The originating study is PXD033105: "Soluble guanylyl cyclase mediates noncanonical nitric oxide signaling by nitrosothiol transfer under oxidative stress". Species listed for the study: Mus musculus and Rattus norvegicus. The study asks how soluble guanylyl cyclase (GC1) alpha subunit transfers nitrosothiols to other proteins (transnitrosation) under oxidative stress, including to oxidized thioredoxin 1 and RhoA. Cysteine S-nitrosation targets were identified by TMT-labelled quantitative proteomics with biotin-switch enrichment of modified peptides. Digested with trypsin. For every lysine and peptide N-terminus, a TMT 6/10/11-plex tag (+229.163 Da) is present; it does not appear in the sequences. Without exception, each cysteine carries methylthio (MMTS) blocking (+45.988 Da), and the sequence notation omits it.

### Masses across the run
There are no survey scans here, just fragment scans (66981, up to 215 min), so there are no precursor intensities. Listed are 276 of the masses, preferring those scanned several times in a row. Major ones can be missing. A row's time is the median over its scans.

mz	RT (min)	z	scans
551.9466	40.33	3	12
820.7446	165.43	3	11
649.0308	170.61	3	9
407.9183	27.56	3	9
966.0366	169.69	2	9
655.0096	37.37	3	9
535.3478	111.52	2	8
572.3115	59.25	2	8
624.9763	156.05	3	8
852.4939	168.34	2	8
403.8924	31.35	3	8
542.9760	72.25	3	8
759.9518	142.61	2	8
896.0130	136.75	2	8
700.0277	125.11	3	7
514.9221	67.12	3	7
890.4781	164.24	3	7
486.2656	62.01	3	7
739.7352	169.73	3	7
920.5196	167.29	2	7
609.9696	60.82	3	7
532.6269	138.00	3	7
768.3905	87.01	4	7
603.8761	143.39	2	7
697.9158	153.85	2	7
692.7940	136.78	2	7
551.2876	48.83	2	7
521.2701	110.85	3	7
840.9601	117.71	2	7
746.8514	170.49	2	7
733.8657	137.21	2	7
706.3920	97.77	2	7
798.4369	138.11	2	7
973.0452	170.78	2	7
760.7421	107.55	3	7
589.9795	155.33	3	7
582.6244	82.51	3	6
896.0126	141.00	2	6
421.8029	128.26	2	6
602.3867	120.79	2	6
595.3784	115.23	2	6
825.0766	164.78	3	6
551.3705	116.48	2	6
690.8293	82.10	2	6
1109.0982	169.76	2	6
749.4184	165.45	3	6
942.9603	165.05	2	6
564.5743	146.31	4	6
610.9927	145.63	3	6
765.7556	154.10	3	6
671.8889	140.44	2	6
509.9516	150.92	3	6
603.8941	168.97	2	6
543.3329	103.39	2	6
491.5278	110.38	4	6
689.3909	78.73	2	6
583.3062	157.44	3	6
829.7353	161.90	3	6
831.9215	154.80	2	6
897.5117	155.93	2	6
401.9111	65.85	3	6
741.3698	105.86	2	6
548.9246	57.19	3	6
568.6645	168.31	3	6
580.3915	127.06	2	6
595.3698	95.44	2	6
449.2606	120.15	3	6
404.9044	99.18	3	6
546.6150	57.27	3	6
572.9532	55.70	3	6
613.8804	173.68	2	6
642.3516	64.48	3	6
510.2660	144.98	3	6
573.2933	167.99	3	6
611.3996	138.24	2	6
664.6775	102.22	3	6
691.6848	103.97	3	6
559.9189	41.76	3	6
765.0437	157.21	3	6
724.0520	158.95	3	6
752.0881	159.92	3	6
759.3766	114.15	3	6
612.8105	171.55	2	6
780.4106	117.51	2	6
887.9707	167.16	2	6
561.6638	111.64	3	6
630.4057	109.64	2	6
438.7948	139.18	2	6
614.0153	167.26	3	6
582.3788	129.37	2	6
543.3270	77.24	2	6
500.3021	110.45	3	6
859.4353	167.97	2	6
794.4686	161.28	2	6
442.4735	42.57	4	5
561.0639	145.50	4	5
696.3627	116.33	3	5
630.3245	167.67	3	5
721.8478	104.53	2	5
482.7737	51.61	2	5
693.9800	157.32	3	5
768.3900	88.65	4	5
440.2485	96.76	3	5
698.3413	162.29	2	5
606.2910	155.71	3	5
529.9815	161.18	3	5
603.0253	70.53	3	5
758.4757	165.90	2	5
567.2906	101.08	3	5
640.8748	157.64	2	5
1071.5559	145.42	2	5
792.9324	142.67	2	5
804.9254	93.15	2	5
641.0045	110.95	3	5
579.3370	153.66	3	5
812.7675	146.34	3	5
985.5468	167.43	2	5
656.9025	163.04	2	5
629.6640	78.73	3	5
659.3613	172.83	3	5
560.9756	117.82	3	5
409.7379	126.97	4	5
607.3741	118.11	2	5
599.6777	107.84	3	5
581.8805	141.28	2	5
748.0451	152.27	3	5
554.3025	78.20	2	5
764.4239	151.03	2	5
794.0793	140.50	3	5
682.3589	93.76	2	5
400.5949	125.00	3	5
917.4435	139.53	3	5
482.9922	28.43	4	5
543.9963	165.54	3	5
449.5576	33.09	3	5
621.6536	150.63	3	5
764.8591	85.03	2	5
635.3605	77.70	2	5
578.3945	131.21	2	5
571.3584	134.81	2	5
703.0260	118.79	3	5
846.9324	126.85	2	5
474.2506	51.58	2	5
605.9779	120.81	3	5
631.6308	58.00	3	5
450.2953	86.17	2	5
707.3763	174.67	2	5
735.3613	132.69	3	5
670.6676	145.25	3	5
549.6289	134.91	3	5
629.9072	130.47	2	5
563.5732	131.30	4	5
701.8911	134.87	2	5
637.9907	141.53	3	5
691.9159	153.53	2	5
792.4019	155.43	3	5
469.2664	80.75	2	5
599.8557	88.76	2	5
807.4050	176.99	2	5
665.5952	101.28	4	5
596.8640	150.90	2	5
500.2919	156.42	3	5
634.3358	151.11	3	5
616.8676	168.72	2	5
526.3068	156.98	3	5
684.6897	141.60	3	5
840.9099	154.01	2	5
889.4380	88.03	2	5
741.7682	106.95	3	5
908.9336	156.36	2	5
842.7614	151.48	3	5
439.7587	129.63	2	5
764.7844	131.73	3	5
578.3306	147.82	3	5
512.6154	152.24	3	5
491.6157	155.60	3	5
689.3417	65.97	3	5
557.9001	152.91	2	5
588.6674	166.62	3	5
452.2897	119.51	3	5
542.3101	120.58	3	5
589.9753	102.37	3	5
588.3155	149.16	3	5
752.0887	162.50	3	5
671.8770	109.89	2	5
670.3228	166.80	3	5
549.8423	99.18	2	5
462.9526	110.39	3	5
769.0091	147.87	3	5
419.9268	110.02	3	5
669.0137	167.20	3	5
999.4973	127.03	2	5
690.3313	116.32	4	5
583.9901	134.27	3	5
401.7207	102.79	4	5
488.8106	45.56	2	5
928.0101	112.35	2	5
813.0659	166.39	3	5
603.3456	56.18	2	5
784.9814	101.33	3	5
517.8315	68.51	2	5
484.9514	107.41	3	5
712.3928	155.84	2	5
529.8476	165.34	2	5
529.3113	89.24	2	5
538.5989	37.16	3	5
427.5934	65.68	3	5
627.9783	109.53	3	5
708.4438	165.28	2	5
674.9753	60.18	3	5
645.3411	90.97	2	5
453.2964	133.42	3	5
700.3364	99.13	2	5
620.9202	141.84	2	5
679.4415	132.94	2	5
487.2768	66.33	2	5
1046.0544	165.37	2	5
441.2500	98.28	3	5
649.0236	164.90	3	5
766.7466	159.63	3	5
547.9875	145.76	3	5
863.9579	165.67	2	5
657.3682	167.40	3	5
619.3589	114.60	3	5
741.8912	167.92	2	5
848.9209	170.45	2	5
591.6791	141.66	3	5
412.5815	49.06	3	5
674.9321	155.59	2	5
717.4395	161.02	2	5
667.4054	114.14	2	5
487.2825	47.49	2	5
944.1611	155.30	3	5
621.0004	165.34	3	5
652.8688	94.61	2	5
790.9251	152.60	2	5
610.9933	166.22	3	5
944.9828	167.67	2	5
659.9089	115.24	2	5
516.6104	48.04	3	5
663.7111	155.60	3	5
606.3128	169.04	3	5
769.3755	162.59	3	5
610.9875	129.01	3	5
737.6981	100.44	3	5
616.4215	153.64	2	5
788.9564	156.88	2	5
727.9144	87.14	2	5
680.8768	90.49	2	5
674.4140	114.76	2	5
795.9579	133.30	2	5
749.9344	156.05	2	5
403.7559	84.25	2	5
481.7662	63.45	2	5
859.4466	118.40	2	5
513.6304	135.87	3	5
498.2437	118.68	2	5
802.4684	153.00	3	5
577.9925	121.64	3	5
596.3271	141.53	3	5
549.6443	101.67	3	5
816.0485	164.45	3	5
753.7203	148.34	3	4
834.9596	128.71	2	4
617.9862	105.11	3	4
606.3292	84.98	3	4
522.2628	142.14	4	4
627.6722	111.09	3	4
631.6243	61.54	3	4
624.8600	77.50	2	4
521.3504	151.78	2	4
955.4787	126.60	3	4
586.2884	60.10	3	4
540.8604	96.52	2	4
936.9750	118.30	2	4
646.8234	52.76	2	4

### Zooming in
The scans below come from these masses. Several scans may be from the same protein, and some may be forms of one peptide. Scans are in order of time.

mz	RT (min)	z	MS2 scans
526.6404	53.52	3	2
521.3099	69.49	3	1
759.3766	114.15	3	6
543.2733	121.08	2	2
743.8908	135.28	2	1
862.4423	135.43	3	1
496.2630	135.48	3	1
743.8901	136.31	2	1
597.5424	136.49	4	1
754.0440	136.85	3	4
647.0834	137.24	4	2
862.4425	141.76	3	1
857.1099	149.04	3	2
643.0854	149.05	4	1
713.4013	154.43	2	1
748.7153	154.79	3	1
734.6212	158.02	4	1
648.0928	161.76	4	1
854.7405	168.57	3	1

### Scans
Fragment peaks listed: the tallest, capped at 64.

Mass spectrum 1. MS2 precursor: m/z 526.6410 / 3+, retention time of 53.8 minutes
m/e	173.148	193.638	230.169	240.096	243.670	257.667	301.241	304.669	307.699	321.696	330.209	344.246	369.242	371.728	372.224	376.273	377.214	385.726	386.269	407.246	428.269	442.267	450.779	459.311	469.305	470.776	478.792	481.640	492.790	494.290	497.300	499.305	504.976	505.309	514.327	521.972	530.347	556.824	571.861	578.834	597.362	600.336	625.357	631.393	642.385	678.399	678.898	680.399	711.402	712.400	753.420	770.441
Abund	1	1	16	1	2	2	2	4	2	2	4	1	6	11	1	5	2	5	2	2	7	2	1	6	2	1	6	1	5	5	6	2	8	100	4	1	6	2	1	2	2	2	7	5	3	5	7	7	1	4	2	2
Suggested sequence: RQQQLTAM[Oxidation]K
Reliability: very strong
From: Myosin-9 (Myh9, Q62812, Rattus norvegicus) (or a close relative)
Labelled peaks:
b1^2+ 193.638
intact tag 230.169
b2^2+ 257.667
b3^2+ 321.696
y1 376.273
b4-NH3^2+ 377.214
b4^2+ 385.726
b1 386.269
b5^2+ 442.267
y2-CH4SO 459.311
b6^2+ 492.790
b2-NH3 497.300
precursor-CH4SO^3+ 505.309
b2 514.327
y3-CH4SO 530.347
b3-NH3 625.357
y4-CH4SO 631.393
b3 642.385
b4-NH3 753.420
b4 770.441

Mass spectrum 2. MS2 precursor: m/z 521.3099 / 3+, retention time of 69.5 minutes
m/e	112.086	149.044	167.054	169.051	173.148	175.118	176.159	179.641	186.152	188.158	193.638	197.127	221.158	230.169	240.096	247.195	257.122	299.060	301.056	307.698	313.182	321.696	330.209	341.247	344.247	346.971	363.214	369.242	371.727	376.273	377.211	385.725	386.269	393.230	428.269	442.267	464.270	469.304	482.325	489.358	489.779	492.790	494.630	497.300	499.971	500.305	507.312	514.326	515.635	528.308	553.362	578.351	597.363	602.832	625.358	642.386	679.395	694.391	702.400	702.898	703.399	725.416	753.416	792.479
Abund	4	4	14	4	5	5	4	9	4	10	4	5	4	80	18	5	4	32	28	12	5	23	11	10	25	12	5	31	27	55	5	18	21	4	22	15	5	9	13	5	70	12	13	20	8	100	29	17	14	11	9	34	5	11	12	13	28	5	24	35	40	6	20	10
Against scan 1, the neutral mass is about 15.99 Da lighter. The peaks in common include that scan's b1^2+, b2, b3, b3^2+, b4^2+, b5^2+, b6^2+ and y1.
Suggested sequence: RQQQLTAMK
Reliability: very strong
From: Myosin-9 (Myh9, Q62812, Rattus norvegicus) (or a close relative)
Labelled peaks:
immonium R-NH3 112.086
b1^2+ 193.638
intact tag 230.169
b3-NH3^2+ 313.182
b3^2+ 321.696
y1 376.273
b4-NH3^2+ 377.211
b4^2+ 385.725
b1 386.269
b5^2+ 442.267
b6^2+ 492.790
b2-NH3 497.300
y2 507.312
b2 514.326
precursor-NH3^3+ 515.635
b7^2+ 528.308
y3 578.351
b3-NH3 625.358
b3 642.386
y4 679.395
b4-NH3 753.416
y5 792.479

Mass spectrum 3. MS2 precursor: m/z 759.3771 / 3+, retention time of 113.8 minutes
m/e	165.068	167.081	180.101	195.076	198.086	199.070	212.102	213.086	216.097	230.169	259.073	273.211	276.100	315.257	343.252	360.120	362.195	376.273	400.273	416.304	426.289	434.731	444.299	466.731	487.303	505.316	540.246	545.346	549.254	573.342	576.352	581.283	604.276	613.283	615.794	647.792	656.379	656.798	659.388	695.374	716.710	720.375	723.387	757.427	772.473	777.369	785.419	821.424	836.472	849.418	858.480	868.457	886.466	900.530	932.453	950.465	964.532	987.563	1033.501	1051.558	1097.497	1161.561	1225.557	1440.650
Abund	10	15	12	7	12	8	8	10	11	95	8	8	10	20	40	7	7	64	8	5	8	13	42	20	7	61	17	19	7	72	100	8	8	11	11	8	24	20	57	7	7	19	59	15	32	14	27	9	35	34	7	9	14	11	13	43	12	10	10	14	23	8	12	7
Suggested sequence: LTEM[Dioxidation]ETMQSQLM[Oxidation]AEK
Reliability: weak
Also possible: LTEMETM[Dioxidation]QSQLM[Oxidation]AEK [very weak]
The doubt is over which residue is modified.
From: Myosin-9 (Myh9, Q62812, Rattus norvegicus)
Labelled peaks for the leading candidate:
int(QS-H2O) 198.086
int(QS) 216.097
intact tag 230.169
a1 315.257
b1 343.252
y4^2+ 362.195
y1 376.273
a2 416.304
b2-H2O 426.289
b2 444.299
y2-H2O 487.303
y2 505.316
a3 545.346
b3 573.342
y3 576.352
y4-CH4SO 659.388
y4 723.387
y5-CH4SO 772.473
y5 836.472
y6-CH4SO 900.530
y6 964.532
y7-CH4SO 987.563
y7 1051.558
b7 1097.497
b8 1225.557
b10 1440.650

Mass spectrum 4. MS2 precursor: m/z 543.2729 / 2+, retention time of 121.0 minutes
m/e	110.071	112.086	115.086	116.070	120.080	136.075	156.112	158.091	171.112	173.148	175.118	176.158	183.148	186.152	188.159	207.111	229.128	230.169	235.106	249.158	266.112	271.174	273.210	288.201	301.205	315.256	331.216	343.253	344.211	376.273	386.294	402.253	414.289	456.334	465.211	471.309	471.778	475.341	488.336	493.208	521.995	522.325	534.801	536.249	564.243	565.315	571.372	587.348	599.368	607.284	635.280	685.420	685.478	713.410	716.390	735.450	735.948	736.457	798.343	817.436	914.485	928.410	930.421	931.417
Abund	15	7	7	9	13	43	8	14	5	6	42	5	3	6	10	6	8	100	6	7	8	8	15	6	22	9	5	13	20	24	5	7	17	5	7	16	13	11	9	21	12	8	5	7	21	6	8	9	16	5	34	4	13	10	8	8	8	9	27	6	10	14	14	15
Suggested sequence: NCAAYLR
Reliability: very strong
From: Myosin-9 (Myh9, Q62812, Rattus norvegicus)
Labelled peaks:
immonium R-NH3 112.086
immonium Y 136.075
y1-NH3 158.091
y1 175.118
intact tag 230.169
y2-NH3 271.174
y2 288.201
b1 344.211
a2 465.211
b2 493.208
a3 536.249
b3 564.243
a4 607.284
b4 635.280
b5 798.343

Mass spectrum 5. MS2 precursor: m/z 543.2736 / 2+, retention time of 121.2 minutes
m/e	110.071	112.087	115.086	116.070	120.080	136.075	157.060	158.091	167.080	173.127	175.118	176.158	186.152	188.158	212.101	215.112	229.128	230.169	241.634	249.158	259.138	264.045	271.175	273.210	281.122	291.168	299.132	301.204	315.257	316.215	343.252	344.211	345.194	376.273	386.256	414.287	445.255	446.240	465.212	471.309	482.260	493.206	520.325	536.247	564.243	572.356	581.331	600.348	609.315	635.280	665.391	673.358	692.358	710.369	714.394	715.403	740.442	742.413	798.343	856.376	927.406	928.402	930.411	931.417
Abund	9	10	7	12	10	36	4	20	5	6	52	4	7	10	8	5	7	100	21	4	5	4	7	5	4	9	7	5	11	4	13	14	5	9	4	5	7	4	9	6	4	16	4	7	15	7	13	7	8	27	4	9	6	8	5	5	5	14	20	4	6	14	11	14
Same precursor as scan 4 and at about the same time. Shared peaks include scan 4's b1, b2, b3, b4, b5 and y1.
Suggested sequence: NCAAYLR
Reliability: very strong
From: Myosin-9 (Myh9, Q62812, Rattus norvegicus)
Labelled peaks:
immonium R-NH3 112.087
immonium Y 136.075
y1-NH3 158.091
y1 175.118
intact tag 230.169
y2-NH3 271.175
a1 316.215
b1 344.211
a2 465.212
b2 493.206
a3 536.247
b3 564.243
b4 635.280
b5 798.343

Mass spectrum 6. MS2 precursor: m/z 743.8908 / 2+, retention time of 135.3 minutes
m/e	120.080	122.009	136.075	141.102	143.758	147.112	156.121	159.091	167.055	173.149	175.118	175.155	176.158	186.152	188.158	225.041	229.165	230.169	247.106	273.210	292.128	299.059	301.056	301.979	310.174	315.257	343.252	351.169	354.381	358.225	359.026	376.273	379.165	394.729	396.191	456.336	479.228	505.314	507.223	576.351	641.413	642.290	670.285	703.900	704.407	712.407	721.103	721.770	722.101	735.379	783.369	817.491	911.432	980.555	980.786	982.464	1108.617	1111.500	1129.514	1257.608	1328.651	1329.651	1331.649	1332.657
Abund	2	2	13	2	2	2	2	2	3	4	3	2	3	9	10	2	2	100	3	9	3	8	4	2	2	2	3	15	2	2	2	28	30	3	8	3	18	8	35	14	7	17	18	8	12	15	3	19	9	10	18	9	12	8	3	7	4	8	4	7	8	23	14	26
Suggested sequence: CQYLQAEK
Reliability: very strong
From: Myosin-9 (Myh9, Q62812, Rattus norvegicus)
Labelled peaks:
immonium Y 136.075
intact tag 230.169
int(QY) 292.128
a1 351.169
y1 376.273
b1 379.165
a2 479.228
y2 505.314
b2 507.223
y3 576.351
a3 642.290
b3 670.285
y4 704.407
precursor-NH3^2+ 735.379
b4 783.369
y5 817.491
b5 911.432
y6 980.555
b6 982.464
y7 1108.617
b7 1111.500

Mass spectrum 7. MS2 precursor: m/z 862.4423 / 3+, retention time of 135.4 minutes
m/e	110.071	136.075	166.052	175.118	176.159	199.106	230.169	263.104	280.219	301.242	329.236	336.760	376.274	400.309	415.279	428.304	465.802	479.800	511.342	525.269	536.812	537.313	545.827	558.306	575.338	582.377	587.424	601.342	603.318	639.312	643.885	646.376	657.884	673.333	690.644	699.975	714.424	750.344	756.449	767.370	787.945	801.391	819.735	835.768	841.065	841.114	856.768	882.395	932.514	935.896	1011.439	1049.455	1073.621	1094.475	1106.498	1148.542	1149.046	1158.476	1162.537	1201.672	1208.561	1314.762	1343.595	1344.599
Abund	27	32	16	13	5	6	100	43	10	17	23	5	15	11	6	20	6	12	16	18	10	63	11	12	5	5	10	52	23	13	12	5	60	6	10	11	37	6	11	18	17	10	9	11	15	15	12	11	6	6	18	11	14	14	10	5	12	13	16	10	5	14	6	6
Suggested sequence: KLEEDQIIM[Oxidation]EDQNCK
Reliability: very strong
From: Myosin-9 (Myh9, Q62812, Rattus norvegicus)
Labelled peaks:
intact tag 230.169
y1 376.274
b3^2+ 415.279
b4^2+ 479.800
y2 525.269
b5^2+ 537.313
b1 587.424
b6^2+ 601.342
y3 639.312
b7^2+ 657.884
b8^2+ 714.424
y4-NH3 750.344
y4 767.370
b9^2+ 787.945
precursor-CH4SO^3+ 841.114
precursor-NH3^3+ 856.768
y5 882.395
y6 1011.439
b5 1073.621
y7-CH4SO 1094.475
y7 1158.476
b6 1201.672
b7 1314.762

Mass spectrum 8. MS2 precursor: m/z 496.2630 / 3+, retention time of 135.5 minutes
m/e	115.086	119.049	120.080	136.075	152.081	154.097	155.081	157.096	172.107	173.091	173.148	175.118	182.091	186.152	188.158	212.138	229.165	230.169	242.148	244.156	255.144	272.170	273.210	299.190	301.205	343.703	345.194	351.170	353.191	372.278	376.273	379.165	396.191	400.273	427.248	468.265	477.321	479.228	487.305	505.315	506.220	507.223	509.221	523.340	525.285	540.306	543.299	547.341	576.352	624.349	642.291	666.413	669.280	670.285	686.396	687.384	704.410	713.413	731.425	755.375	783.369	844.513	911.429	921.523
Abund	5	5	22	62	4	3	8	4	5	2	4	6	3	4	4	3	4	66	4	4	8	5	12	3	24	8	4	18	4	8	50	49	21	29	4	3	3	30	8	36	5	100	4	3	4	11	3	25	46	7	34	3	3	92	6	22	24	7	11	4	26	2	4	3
The same neutral mass as scan 6, in a different charge state and at about the same time. Shared peaks include scan 6's b2, b3, b4, b5, y1, y2, y3 and y4.
Suggested sequence: CQYLQAEK
Reliability: very strong
From: Myosin-9 (Myh9, Q62812, Rattus norvegicus)
Labelled peaks:
immonium Y 136.075
intact tag 230.169
int(LQ) 242.148
y2-H2O^2+ 244.156
y4-H2O^2+ 343.703
a1 351.170
y1 376.273
b1 379.165
a2 479.228
y2-H2O 487.305
y2 505.315
b2 507.223
y3 576.352
a3 642.291
b3 670.285
y4-H2O 686.396
y4-NH3 687.384
y4 704.410
a4 755.375
b4 783.369
b5 911.429

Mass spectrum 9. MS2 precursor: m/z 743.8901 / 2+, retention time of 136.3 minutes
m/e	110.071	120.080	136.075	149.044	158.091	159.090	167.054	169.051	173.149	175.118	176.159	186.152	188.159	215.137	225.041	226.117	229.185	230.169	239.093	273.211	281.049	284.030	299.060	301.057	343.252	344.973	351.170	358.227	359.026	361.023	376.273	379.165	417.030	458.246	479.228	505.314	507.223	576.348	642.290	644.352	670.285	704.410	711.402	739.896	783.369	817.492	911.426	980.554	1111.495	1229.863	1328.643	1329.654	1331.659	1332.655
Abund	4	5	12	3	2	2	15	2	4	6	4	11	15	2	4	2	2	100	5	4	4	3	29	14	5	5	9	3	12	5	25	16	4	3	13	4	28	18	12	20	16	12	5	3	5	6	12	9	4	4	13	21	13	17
The same precursor as scan 6. The peaks in common include that scan's b5, b7, y1, y2, y3, y4, y5 and y6.
Suggested sequence: CQYLQAEK
Reliability: very strong
From: Myosin-9 (Myh9, Q62812, Rattus norvegicus)
Labelled peaks:
immonium Y 136.075
intact tag 230.169
a1 351.170
y1 376.273
b1 379.165
a2 479.228
y2 505.314
b2 507.223
y3 576.348
a3 642.290
b3 670.285
y4 704.410
b4 783.369
y5 817.492
b5 911.426
y6 980.554
b7 1111.495

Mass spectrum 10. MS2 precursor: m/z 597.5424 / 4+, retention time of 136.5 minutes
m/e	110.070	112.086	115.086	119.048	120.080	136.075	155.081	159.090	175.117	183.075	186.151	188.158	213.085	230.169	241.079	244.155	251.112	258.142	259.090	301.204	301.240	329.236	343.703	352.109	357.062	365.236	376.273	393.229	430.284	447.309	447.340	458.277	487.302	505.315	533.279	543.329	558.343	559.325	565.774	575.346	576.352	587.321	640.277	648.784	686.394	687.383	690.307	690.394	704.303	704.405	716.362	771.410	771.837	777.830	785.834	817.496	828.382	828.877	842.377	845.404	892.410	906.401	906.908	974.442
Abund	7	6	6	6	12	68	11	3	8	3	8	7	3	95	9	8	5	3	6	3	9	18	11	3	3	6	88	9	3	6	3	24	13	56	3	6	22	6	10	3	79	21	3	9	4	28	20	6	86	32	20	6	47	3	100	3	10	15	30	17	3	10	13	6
Against scan 8, the neutral mass is about 900.37 Da heavier. The peaks in common include scan 8's y1, y2, y3 and y4.
Suggested sequence: VEEEEERCQYLQAEK
Reliability: very strong
From: Myosin-9 (Myh9, Q62812, Rattus norvegicus)
Labelled peaks:
immonium R-NH3 112.086
immonium Y 136.075
intact tag 230.169
int(EE-H2O) 241.079
y2-H2O^2+ 244.155
int(EE) 259.090
a1 301.240
b1 329.236
y4-H2O^2+ 343.703
y1 376.273
a2 430.284
b2 458.277
y2-H2O 487.302
y2 505.315
y3-H2O 558.343
a3 559.325
b7^2+ 565.774
y3 576.352
b3 587.321
b8^2+ 640.277
y4-H2O 686.394
y4-NH3 687.383
b9^2+ 704.303
y4 704.405
b4 716.362
b10^2+ 785.834
y5 817.496
b11^2+ 842.377
b5 845.404
y12-NH3^2+ 892.410
b12^2+ 906.401
b12^2+ M+1 906.908
b6 974.442

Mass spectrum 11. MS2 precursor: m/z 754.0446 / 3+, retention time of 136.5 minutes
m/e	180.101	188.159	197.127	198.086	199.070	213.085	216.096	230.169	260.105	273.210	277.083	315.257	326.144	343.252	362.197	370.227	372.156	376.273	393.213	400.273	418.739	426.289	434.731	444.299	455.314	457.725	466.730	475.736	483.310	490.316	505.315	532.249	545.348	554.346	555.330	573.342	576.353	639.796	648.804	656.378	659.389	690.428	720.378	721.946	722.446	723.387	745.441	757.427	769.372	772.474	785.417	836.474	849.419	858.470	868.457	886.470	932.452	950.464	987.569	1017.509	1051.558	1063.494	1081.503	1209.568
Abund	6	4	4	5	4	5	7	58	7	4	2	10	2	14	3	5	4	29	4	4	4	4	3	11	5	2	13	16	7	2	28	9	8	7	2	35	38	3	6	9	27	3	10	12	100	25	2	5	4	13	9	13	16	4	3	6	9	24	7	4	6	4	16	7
Suggested sequence: LTEM[Oxidation]ETMQSQLM[Oxidation]AEK
Reliability: very strong
From: Myosin-9 (Myh9, Q62812, Rattus norvegicus)
Labelled peaks:
int(QS-H2O) 198.086
int(QS) 216.096
intact tag 230.169
int(MQ) 260.105
int(EM[Oxidation]) 277.083
a1 315.257
b1 343.252
y4^2+ 362.197
y1 376.273
y5^2+ 418.739
b2-H2O 426.289
b2 444.299
y2 505.315
a3 545.348
b3-H2O 555.330
b3 573.342
y3 576.353
b4-CH4SO 656.378
y4-CH4SO 659.389
b4 720.378
y4 723.387
y5-CH4SO 772.474
b5-CH4SO 785.417
y5 836.474
b5 849.419
b6-CH4SO 886.470
b6-H2O 932.452
b6 950.464
y7-CH4SO 987.569
b7-CH4SO 1017.509
y7 1051.558
b7-H2O 1063.494
b7 1081.503
b8 1209.568

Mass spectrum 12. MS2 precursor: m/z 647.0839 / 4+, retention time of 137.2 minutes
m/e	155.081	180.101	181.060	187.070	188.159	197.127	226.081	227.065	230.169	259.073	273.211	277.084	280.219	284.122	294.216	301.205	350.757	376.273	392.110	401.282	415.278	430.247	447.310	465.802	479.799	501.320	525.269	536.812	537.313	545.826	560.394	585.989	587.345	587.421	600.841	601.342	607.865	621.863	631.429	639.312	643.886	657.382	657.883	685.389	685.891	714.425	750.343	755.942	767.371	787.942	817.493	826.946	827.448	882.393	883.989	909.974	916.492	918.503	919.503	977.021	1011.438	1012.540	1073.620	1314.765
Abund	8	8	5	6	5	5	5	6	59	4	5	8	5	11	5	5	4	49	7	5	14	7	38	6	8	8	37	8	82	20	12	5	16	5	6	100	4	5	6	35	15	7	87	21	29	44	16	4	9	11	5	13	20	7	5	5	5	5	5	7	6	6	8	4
The same neutral mass as scan 7, at another charge, but 2 min later. Recurring here: scan 7's b8^2+, b9^2+, y1, y2, y3, y4, y5 and y6.
Suggested sequence: KLEEDQIIM[Oxidation]EDQNCK
Reliability: very strong
From: Myosin-9 (Myh9, Q62812, Rattus norvegicus)
Labelled peaks:
intact tag 230.169
int(M[Oxidation]E-H2O) 259.073
int(M[Oxidation]E) 277.084
b1^2+ 294.216
b2^2+ 350.757
y1 376.273
int(M[Oxidation]ED) 392.110
b3^2+ 415.278
b4^2+ 479.799
y2 525.269
b5^2+ 537.313
b1 587.421
b6^2+ 601.342
y3 639.312
b7^2+ 657.883
b8^2+ 714.425
y4-NH3 750.343
y4 767.371
b9^2+ 787.942
y5 882.393
b11^2+ 909.974
y6 1011.438
b5 1073.620
b7 1314.765

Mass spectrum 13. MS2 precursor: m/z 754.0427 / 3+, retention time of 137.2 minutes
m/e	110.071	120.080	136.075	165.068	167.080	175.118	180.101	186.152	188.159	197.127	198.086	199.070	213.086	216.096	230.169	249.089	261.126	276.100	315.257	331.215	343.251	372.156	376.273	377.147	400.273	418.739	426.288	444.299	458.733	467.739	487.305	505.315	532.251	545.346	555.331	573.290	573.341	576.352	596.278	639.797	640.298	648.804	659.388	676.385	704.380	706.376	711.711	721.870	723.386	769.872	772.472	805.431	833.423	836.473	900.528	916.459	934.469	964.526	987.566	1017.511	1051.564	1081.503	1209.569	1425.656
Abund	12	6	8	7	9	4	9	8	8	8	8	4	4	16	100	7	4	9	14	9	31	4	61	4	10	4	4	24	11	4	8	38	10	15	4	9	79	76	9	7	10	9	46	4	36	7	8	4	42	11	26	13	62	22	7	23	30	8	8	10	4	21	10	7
The same precursor as scan 11. A modification may sit on another residue here, which would move the fragments between the two sites. The peaks in common include scan 11's b8, y1, y2, y3, y4, y5, y5^2+ and y7.
Suggested sequence: LTEMETM[Oxidation]QSQLM[Oxidation]AEK
Reliability: very strong
From: Myosin-9 (Myh9, Q62812, Rattus norvegicus)
Labelled peaks:
int(QS-H2O) 198.086
int(QS) 216.096
intact tag 230.169
int(TM[Oxidation]) 249.089
int(LM[Oxidation]) 261.126
int(M[Oxidation]Q) 276.100
a1 315.257
b1 343.251
y1 376.273
int(TM[Oxidation]Q) 377.147
y5^2+ 418.739
b2-H2O 426.288
b2 444.299
y2-H2O 487.305
y2 505.315
a3 545.346
b3-H2O 555.331
b3 573.341
y3 576.352
y4-CH4SO 659.388
a4 676.385
b4 704.380
y4 723.386
y11-H2O^2+ 769.872
y5-CH4SO 772.472
a5 805.431
b5 833.423
y5 836.473
y6-CH4SO 900.528
b6-H2O 916.459
b6 934.469
y6 964.526
y7-CH4SO 987.566
b7-CH4SO 1017.511
y7 1051.564
b7 1081.503
b8 1209.569

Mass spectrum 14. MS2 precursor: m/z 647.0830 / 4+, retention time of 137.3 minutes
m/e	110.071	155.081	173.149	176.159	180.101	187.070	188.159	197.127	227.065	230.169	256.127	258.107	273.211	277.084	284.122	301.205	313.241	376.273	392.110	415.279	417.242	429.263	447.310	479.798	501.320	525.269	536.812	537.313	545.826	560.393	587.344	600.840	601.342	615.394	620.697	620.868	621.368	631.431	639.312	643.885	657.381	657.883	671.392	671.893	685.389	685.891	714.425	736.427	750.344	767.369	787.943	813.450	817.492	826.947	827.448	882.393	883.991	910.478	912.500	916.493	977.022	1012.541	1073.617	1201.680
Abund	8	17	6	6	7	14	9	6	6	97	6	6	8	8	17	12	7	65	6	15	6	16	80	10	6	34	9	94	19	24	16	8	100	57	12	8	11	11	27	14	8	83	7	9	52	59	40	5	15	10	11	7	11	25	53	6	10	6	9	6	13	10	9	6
Same neutral mass as scan 7, at another charge, but 2 min later. The peaks in common include scan 7's b7^2+, b8^2+, b9^2+, y1, y2, y3, y4 and y5.
Suggested sequence: KLEEDQIIM[Oxidation]EDQNCK
Reliability: very strong
From: Myosin-9 (Myh9, Q62812, Rattus norvegicus)
Labelled peaks:
intact tag 230.169
y1 376.273
int(M[Oxidation]ED) 392.110
b3^2+ 415.279
b4^2+ 479.798
y2 525.269
b5^2+ 537.313
b6^2+ 601.342
y3 639.312
b7^2+ 657.883
b8^2+ 714.425
y4-NH3 750.344
y4 767.369
b9^2+ 787.943
y5 882.393
b5 1073.617
b6 1201.680

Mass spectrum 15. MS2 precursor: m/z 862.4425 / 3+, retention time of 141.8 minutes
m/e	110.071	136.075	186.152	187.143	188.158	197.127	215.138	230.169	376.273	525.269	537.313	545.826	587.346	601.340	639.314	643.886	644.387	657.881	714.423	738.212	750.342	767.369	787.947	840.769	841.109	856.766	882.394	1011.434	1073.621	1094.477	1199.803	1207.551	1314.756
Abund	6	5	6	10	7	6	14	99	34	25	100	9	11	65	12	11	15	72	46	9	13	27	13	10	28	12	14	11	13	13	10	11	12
Same precursor as scan 7, but 6 min later. Recurring here: scan 7's b8^2+, b9^2+, y1, y2, y3, y4, y5 and y6.
Suggested sequence: KLEEDQIIM[Oxidation]EDQNCK
Reliability: very strong
From: Myosin-9 (Myh9, Q62812, Rattus norvegicus)
Labelled peaks:
intact tag 230.169
y1 376.273
y2 525.269
b5^2+ 537.313
b6^2+ 601.340
y3 639.314
b7^2+ 657.881
b8^2+ 714.423
y4-NH3 750.342
y4 767.369
b9^2+ 787.947
precursor-CH4SO^3+ 841.109
precursor-NH3^3+ 856.766
y5 882.394
y6 1011.434
b5 1073.621
y7-CH4SO 1094.477
y8-CH4SO 1207.551
b7 1314.756

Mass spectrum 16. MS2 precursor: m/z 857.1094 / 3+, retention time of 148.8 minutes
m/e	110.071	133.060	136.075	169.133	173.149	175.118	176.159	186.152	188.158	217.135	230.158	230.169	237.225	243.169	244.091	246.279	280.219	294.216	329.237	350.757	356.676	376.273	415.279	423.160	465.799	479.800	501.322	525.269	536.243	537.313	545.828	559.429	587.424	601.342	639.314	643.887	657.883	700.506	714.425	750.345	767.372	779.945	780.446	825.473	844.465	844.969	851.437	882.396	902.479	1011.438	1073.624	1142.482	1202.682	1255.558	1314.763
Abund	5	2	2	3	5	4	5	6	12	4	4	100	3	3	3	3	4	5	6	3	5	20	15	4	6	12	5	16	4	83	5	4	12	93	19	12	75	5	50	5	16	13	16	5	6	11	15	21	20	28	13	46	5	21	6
Against scan 14, this peptide measures about 16.00 Da lighter. The peaks in common include scan 14's b6^2+, b7^2+, b8^2+, y1, y2, y3, y4 and y5. Moved by the same mass, divided by the ion's charge: that scan's b9^2+ to 779.945.
Suggested sequence: KLEEDQIIMEDQNCK
Reliability: very strong
From: Myosin-9 (Myh9, Q62812, Rattus norvegicus)
Labelled peaks:
intact tag 230.169
int(DQ) 244.091
b1^2+ 294.216
b2^2+ 350.757
y1 376.273
b3^2+ 415.279
b4^2+ 479.800
y2 525.269
b5^2+ 537.313
a1 559.429
b1 587.424
b6^2+ 601.342
y3 639.314
b7^2+ 657.883
b2 700.506
b8^2+ 714.425
y4-NH3 750.345
y4 767.372
b9^2+ 779.945
b9^2+ M+1 780.446
b10^2+ 844.465
b10^2+ M+1 844.969
precursor-NH3^3+ 851.437
y5 882.396
y6 1011.438
b5 1073.624
y7 1142.482
y8 1255.558
b7 1314.763

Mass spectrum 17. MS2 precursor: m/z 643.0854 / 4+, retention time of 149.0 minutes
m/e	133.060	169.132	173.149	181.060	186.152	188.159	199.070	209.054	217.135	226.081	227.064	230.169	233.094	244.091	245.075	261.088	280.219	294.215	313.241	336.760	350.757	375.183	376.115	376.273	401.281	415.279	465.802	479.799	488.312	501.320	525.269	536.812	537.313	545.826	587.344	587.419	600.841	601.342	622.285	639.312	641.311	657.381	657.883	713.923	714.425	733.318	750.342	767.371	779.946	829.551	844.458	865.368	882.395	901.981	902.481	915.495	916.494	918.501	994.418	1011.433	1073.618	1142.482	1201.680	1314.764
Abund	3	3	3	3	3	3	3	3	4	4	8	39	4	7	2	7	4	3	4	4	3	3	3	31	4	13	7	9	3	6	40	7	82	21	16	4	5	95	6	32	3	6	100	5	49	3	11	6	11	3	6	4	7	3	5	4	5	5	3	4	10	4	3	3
Same neutral mass as scan 16, at another charge and at about the same time. Shared peaks include scan 16's b10^2+, y1, y2, y3, y4, y5, y6 and y7.
Suggested sequence: KLEEDQIIMEDQNCK
Reliability: very strong
From: Myosin-9 (Myh9, Q62812, Rattus norvegicus)
Labelled peaks:
int(ED-H2O) 227.064
intact tag 230.169
int(ME-CO) 233.094
int(DQ) 244.091
int(ED) 245.075
int(ME) 261.088
b1^2+ 294.215
b2^2+ 350.757
int(MED) 376.115
y1 376.273
b3^2+ 415.279
b4^2+ 479.799
y2 525.269
b5^2+ 537.313
b1 587.419
b6^2+ 601.342
y3-NH3 622.285
y3 639.312
b7^2+ 657.883
b8^2+ 714.425
y4-NH3 750.342
y4 767.371
b9^2+ 779.946
b3 829.551
b10^2+ 844.458
y5-NH3 865.368
y5 882.395
b11^2+ 901.981
b11^2+ M+1 902.481
y6-NH3 994.418
y6 1011.433
b5 1073.618
y7 1142.482
b6 1201.680
b7 1314.764

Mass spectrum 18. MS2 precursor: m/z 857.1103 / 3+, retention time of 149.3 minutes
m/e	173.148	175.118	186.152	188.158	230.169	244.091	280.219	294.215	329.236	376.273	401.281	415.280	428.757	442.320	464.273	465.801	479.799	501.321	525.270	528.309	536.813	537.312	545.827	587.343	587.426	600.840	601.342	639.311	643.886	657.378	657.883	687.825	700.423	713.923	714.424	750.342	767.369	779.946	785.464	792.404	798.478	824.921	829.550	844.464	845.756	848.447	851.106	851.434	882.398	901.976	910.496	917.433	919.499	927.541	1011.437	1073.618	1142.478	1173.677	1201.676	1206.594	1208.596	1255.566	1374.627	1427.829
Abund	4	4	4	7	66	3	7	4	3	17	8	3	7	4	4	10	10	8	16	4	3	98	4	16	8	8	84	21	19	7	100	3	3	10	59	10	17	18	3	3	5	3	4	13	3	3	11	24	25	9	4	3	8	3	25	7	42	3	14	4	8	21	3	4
The same precursor as scan 16. Shared peaks include scan 16's y1, y2, y3, y4, y5, y6, y7 and y8.
Suggested sequence: KLEEDQIIMEDQNCK
Reliability: very strong
From: Myosin-9 (Myh9, Q62812, Rattus norvegicus)
Labelled peaks:
intact tag 230.169
int(DQ) 244.091
b1^2+ 294.215
y1 376.273
b3^2+ 415.280
b4^2+ 479.799
y2 525.270
b5-H2O^2+ 528.309
b5^2+ 537.312
b1 587.426
b6^2+ 601.342
y3 639.311
b7^2+ 657.883
b8^2+ 714.424
y4-NH3 750.342
y4 767.369
b9^2+ 779.946
b3 829.550
b10^2+ 844.464
precursor-H2O^3+ 851.106
precursor-NH3^3+ 851.434
y5 882.398
b11^2+ 901.976
y6 1011.437
b5 1073.618
y7 1142.478
a6 1173.677
b6 1201.676
y8 1255.566

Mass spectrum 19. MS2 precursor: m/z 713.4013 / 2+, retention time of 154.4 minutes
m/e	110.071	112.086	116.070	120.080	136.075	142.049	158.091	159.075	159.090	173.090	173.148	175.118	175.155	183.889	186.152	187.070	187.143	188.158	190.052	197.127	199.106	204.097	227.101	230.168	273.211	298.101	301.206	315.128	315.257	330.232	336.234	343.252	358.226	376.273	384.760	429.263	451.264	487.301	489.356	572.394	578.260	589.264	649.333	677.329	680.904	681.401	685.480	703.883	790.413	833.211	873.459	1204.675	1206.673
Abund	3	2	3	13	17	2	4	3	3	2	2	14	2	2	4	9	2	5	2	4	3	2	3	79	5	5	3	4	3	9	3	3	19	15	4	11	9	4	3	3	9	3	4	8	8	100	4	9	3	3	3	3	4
Suggested sequence: QACVLM[Oxidation]IK
Reliability: very strong
From: Myosin-9 (Myh9, Q62812, Rattus norvegicus)
Labelled peaks:
intact tag 230.168
a1 330.232
b1 358.226
y1 376.273
b2 429.263
y2 489.356
y3-CH4SO 572.394
b3 578.260
a4 649.333
b4 677.329
precursor-CH4SO^2+ 681.401
y4-CH4SO 685.480
b5 790.413

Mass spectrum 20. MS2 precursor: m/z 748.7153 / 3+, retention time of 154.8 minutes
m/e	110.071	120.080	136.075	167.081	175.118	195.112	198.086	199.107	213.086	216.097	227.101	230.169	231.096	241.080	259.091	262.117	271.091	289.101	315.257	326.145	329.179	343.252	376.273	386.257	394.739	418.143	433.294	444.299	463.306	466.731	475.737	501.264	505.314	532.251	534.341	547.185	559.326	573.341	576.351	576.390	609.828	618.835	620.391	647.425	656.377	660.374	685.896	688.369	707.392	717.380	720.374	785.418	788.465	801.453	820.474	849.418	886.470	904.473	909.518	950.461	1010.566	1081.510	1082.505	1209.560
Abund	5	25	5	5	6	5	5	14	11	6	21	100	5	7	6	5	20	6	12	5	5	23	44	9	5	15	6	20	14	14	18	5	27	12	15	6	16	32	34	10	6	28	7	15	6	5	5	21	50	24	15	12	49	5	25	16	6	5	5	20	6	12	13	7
Against scan 13, this peptide measures about 15.98 Da lighter. The peaks in common include scan 13's b1, b2, b3, b7, b8, y1, y2 and y3. Shifted by that mass: that scan's y4 to 707.392, y5 to 820.474.
Suggested sequence: LTEM[Oxidation]ETMQSQLMAEK
Reliability: very strong
From: Myosin-9 (Myh9, Q62812, Rattus norvegicus)
Labelled peaks:
intact tag 230.169
a1 315.257
int(SQL) 329.179
b1 343.252
y1 376.273
b2 444.299
y2 505.314
y3-NH3 559.326
b3 573.341
y3 576.351
b4-CH4SO 656.377
y4 707.392
b4 720.374
b5-CH4SO 785.418
y5 820.474
b5 849.418
b6-CH4SO 886.470
b6 950.461
b7 1081.510
b7 M+1 1082.505
b8 1209.560

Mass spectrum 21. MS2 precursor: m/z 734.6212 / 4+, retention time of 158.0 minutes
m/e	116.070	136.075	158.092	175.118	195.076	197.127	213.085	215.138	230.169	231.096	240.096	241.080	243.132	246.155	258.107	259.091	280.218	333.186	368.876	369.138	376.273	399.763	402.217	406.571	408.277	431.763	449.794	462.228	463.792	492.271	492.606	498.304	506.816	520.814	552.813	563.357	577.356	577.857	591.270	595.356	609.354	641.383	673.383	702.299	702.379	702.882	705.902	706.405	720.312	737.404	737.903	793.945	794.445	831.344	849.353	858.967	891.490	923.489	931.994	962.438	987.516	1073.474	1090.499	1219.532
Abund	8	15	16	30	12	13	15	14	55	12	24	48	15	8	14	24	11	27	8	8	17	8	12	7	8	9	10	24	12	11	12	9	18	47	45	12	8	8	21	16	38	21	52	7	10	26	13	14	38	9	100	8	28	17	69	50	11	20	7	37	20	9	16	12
Suggested sequence: KM[Oxidation]QQNIQELEEQLEEEESAR
Reliability: very strong
From: Myosin-9 (Myh9, Q62812, Rattus norvegicus)
Labelled peaks:
y1-NH3 158.092
y1 175.118
int(EL-CO) 215.138
intact tag 230.169
int(EE-CO) 231.096
int(QE-H2O) 240.096
int(EE-H2O) 241.080
int(EL) 243.132
y2 246.155
int(QE) 258.107
int(EE) 259.091
y3 333.186
b3^2+ 431.763
y4 462.228
b5^2+ 552.813
y5 591.270
b6^2+ 609.354
b7^2+ 673.383
y6-H2O 702.299
y6 720.312
b8^2+ 737.903
b9^2+ 794.445
y7-H2O 831.344
y7 849.353
b10^2+ 858.967
b11^2+ 923.489
y8 962.438
b12^2+ 987.516
y9-NH3 1073.474
y9 1090.499
y10 1219.532

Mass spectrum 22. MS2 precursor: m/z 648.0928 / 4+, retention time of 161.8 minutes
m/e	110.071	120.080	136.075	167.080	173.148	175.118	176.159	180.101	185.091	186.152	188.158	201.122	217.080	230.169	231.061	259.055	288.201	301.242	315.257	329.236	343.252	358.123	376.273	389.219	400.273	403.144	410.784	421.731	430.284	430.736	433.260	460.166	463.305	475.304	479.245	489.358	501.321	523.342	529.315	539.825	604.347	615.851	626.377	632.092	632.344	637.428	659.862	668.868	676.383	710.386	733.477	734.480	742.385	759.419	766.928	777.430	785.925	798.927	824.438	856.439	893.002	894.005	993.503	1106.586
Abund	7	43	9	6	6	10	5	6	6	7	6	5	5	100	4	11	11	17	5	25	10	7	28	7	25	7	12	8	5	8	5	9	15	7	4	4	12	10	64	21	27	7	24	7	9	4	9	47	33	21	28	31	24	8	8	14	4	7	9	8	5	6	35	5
Suggested sequence: VAEFTTDLM[Oxidation]EEEEKSK
Reliability: very strong
From: Myosin-9 (Myh9, Q62812, Rattus norvegicus)
Labelled peaks:
immonium F 120.080
int(TD) 217.080
intact tag 230.169
a1 301.242
b1 329.236
y1 376.273
b2 400.273
y3^2+ 410.784
y2 463.305
y4^2+ 475.304
a3 501.321
b3 529.315
y5^2+ 539.825
y6^2+ 604.347
precursor-CH4SO^4+ 632.092
precursor-CH4SO^4+ M+1 632.344
y7-H2O^2+ 659.862
y7^2+ 668.868
b4 676.383
y8-CH4SO^2+ 710.386
y8^2+ 742.385
b5-H2O 759.419
y9-CH4SO^2+ 766.928
b5 777.430
y9^2+ 798.927
y10-CH4SO^2+ 824.438
y10^2+ 856.439
b7 993.503
b8 1106.586

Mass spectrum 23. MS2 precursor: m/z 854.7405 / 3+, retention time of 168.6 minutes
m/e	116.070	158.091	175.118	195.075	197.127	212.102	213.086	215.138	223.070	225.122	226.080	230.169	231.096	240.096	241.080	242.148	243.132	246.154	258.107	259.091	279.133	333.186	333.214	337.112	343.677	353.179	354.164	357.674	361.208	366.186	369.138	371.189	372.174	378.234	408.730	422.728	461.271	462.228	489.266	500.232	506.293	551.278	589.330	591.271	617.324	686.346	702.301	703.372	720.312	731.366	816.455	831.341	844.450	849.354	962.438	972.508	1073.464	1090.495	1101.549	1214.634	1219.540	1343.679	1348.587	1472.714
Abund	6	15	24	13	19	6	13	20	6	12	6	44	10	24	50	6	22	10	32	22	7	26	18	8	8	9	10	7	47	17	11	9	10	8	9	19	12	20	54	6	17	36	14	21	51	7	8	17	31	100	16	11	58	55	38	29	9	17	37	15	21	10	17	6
Relative to scan 21, the neutral mass is about 373.26 Da lighter. The peaks in common include that scan's y3, y4, y5, y6, y7, y8, y9 and y10.
Suggested sequence: MQQNIQELEEQLEEEESAR
Reliability: very strong
From: Myosin-9 (Myh9, Q62812, Rattus norvegicus)
Labelled peaks:
y1-NH3 158.091
y1 175.118
int(EL-CO) 215.138
int(EL-H2O) 225.122
intact tag 230.169
int(EE-CO) 231.096
int(QE-H2O) 240.096
int(EE-H2O) 241.080
int(IQ) 242.148
int(EL) 243.132
y2 246.154
int(QE) 258.107
int(EE) 259.091
y3 333.186
a1 333.214
int(IQE-H2O) 353.179
int(ELE-H2O) 354.164
b1 361.208
int(IQE) 371.189
int(ELE) 372.174
a2 461.271
y4 462.228
b2 489.266
int(QELE) 500.232
a3 589.330
y5 591.271
b3 617.324
y6-H2O 702.301
a4 703.372
y6 720.312
b4 731.366
a5 816.455
y7-H2O 831.341
b5 844.450
y7 849.354
y8 962.438
b6 972.508
y9-NH3 1073.464
y9 1090.495
b7 1101.549
b8 1214.634
y10 1219.540
b9 1343.679
y11 1348.587
b10 1472.714

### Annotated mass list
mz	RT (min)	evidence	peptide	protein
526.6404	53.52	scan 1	RQQQLTAM[Oxidation]K	Myh9 (or a close relative)
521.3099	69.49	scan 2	RQQQLTAMK	Myh9 (or a close relative)
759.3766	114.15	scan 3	LTEM[Dioxidation]ETMQSQLM[Oxidation]AEK (site uncertain)	Myh9
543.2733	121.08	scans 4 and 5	NCAAYLR	Myh9
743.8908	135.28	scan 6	CQYLQAEK	Myh9
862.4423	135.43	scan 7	KLEEDQIIM[Oxidation]EDQNCK	Myh9
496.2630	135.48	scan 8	CQYLQAEK	Myh9
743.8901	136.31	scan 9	CQYLQAEK	Myh9
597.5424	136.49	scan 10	VEEEEERCQYLQAEK	Myh9
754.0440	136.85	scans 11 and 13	LTEMETM[Oxidation]QSQLM[Oxidation]AEK	Myh9
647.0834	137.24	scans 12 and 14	KLEEDQIIM[Oxidation]EDQNCK	Myh9
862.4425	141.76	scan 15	KLEEDQIIM[Oxidation]EDQNCK	Myh9
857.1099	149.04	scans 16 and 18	KLEEDQIIMEDQNCK	Myh9
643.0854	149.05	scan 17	KLEEDQIIMEDQNCK	Myh9
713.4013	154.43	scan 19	QACVLM[Oxidation]IK	Myh9
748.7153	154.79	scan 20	LTEM[Oxidation]ETMQSQLMAEK	Myh9
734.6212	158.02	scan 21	KM[Oxidation]QQNIQELEEQLEEEESAR	Myh9
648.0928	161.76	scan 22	VAEFTTDLM[Oxidation]EEEEKSK	Myh9
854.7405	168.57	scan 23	MQQNIQELEEQLEEEESAR	Myh9

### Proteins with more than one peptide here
- Scans 1, 2, 3, 4, 5, 6, 7, 8, 9, 10, 11, 12, 13, 14, 15, 16, 17, 18, 19, 20, 21, 22 and 23: 10 peptides of Myosin-9 (Myh9, Q62812, Rattus norvegicus). These scans cover residues 738-745, 802-810, 815-821, 868-882, 924-938, 940-959, 975-989 and 1001-1016 of its 1961 residues. 1 of the peptides could also come from a close relative.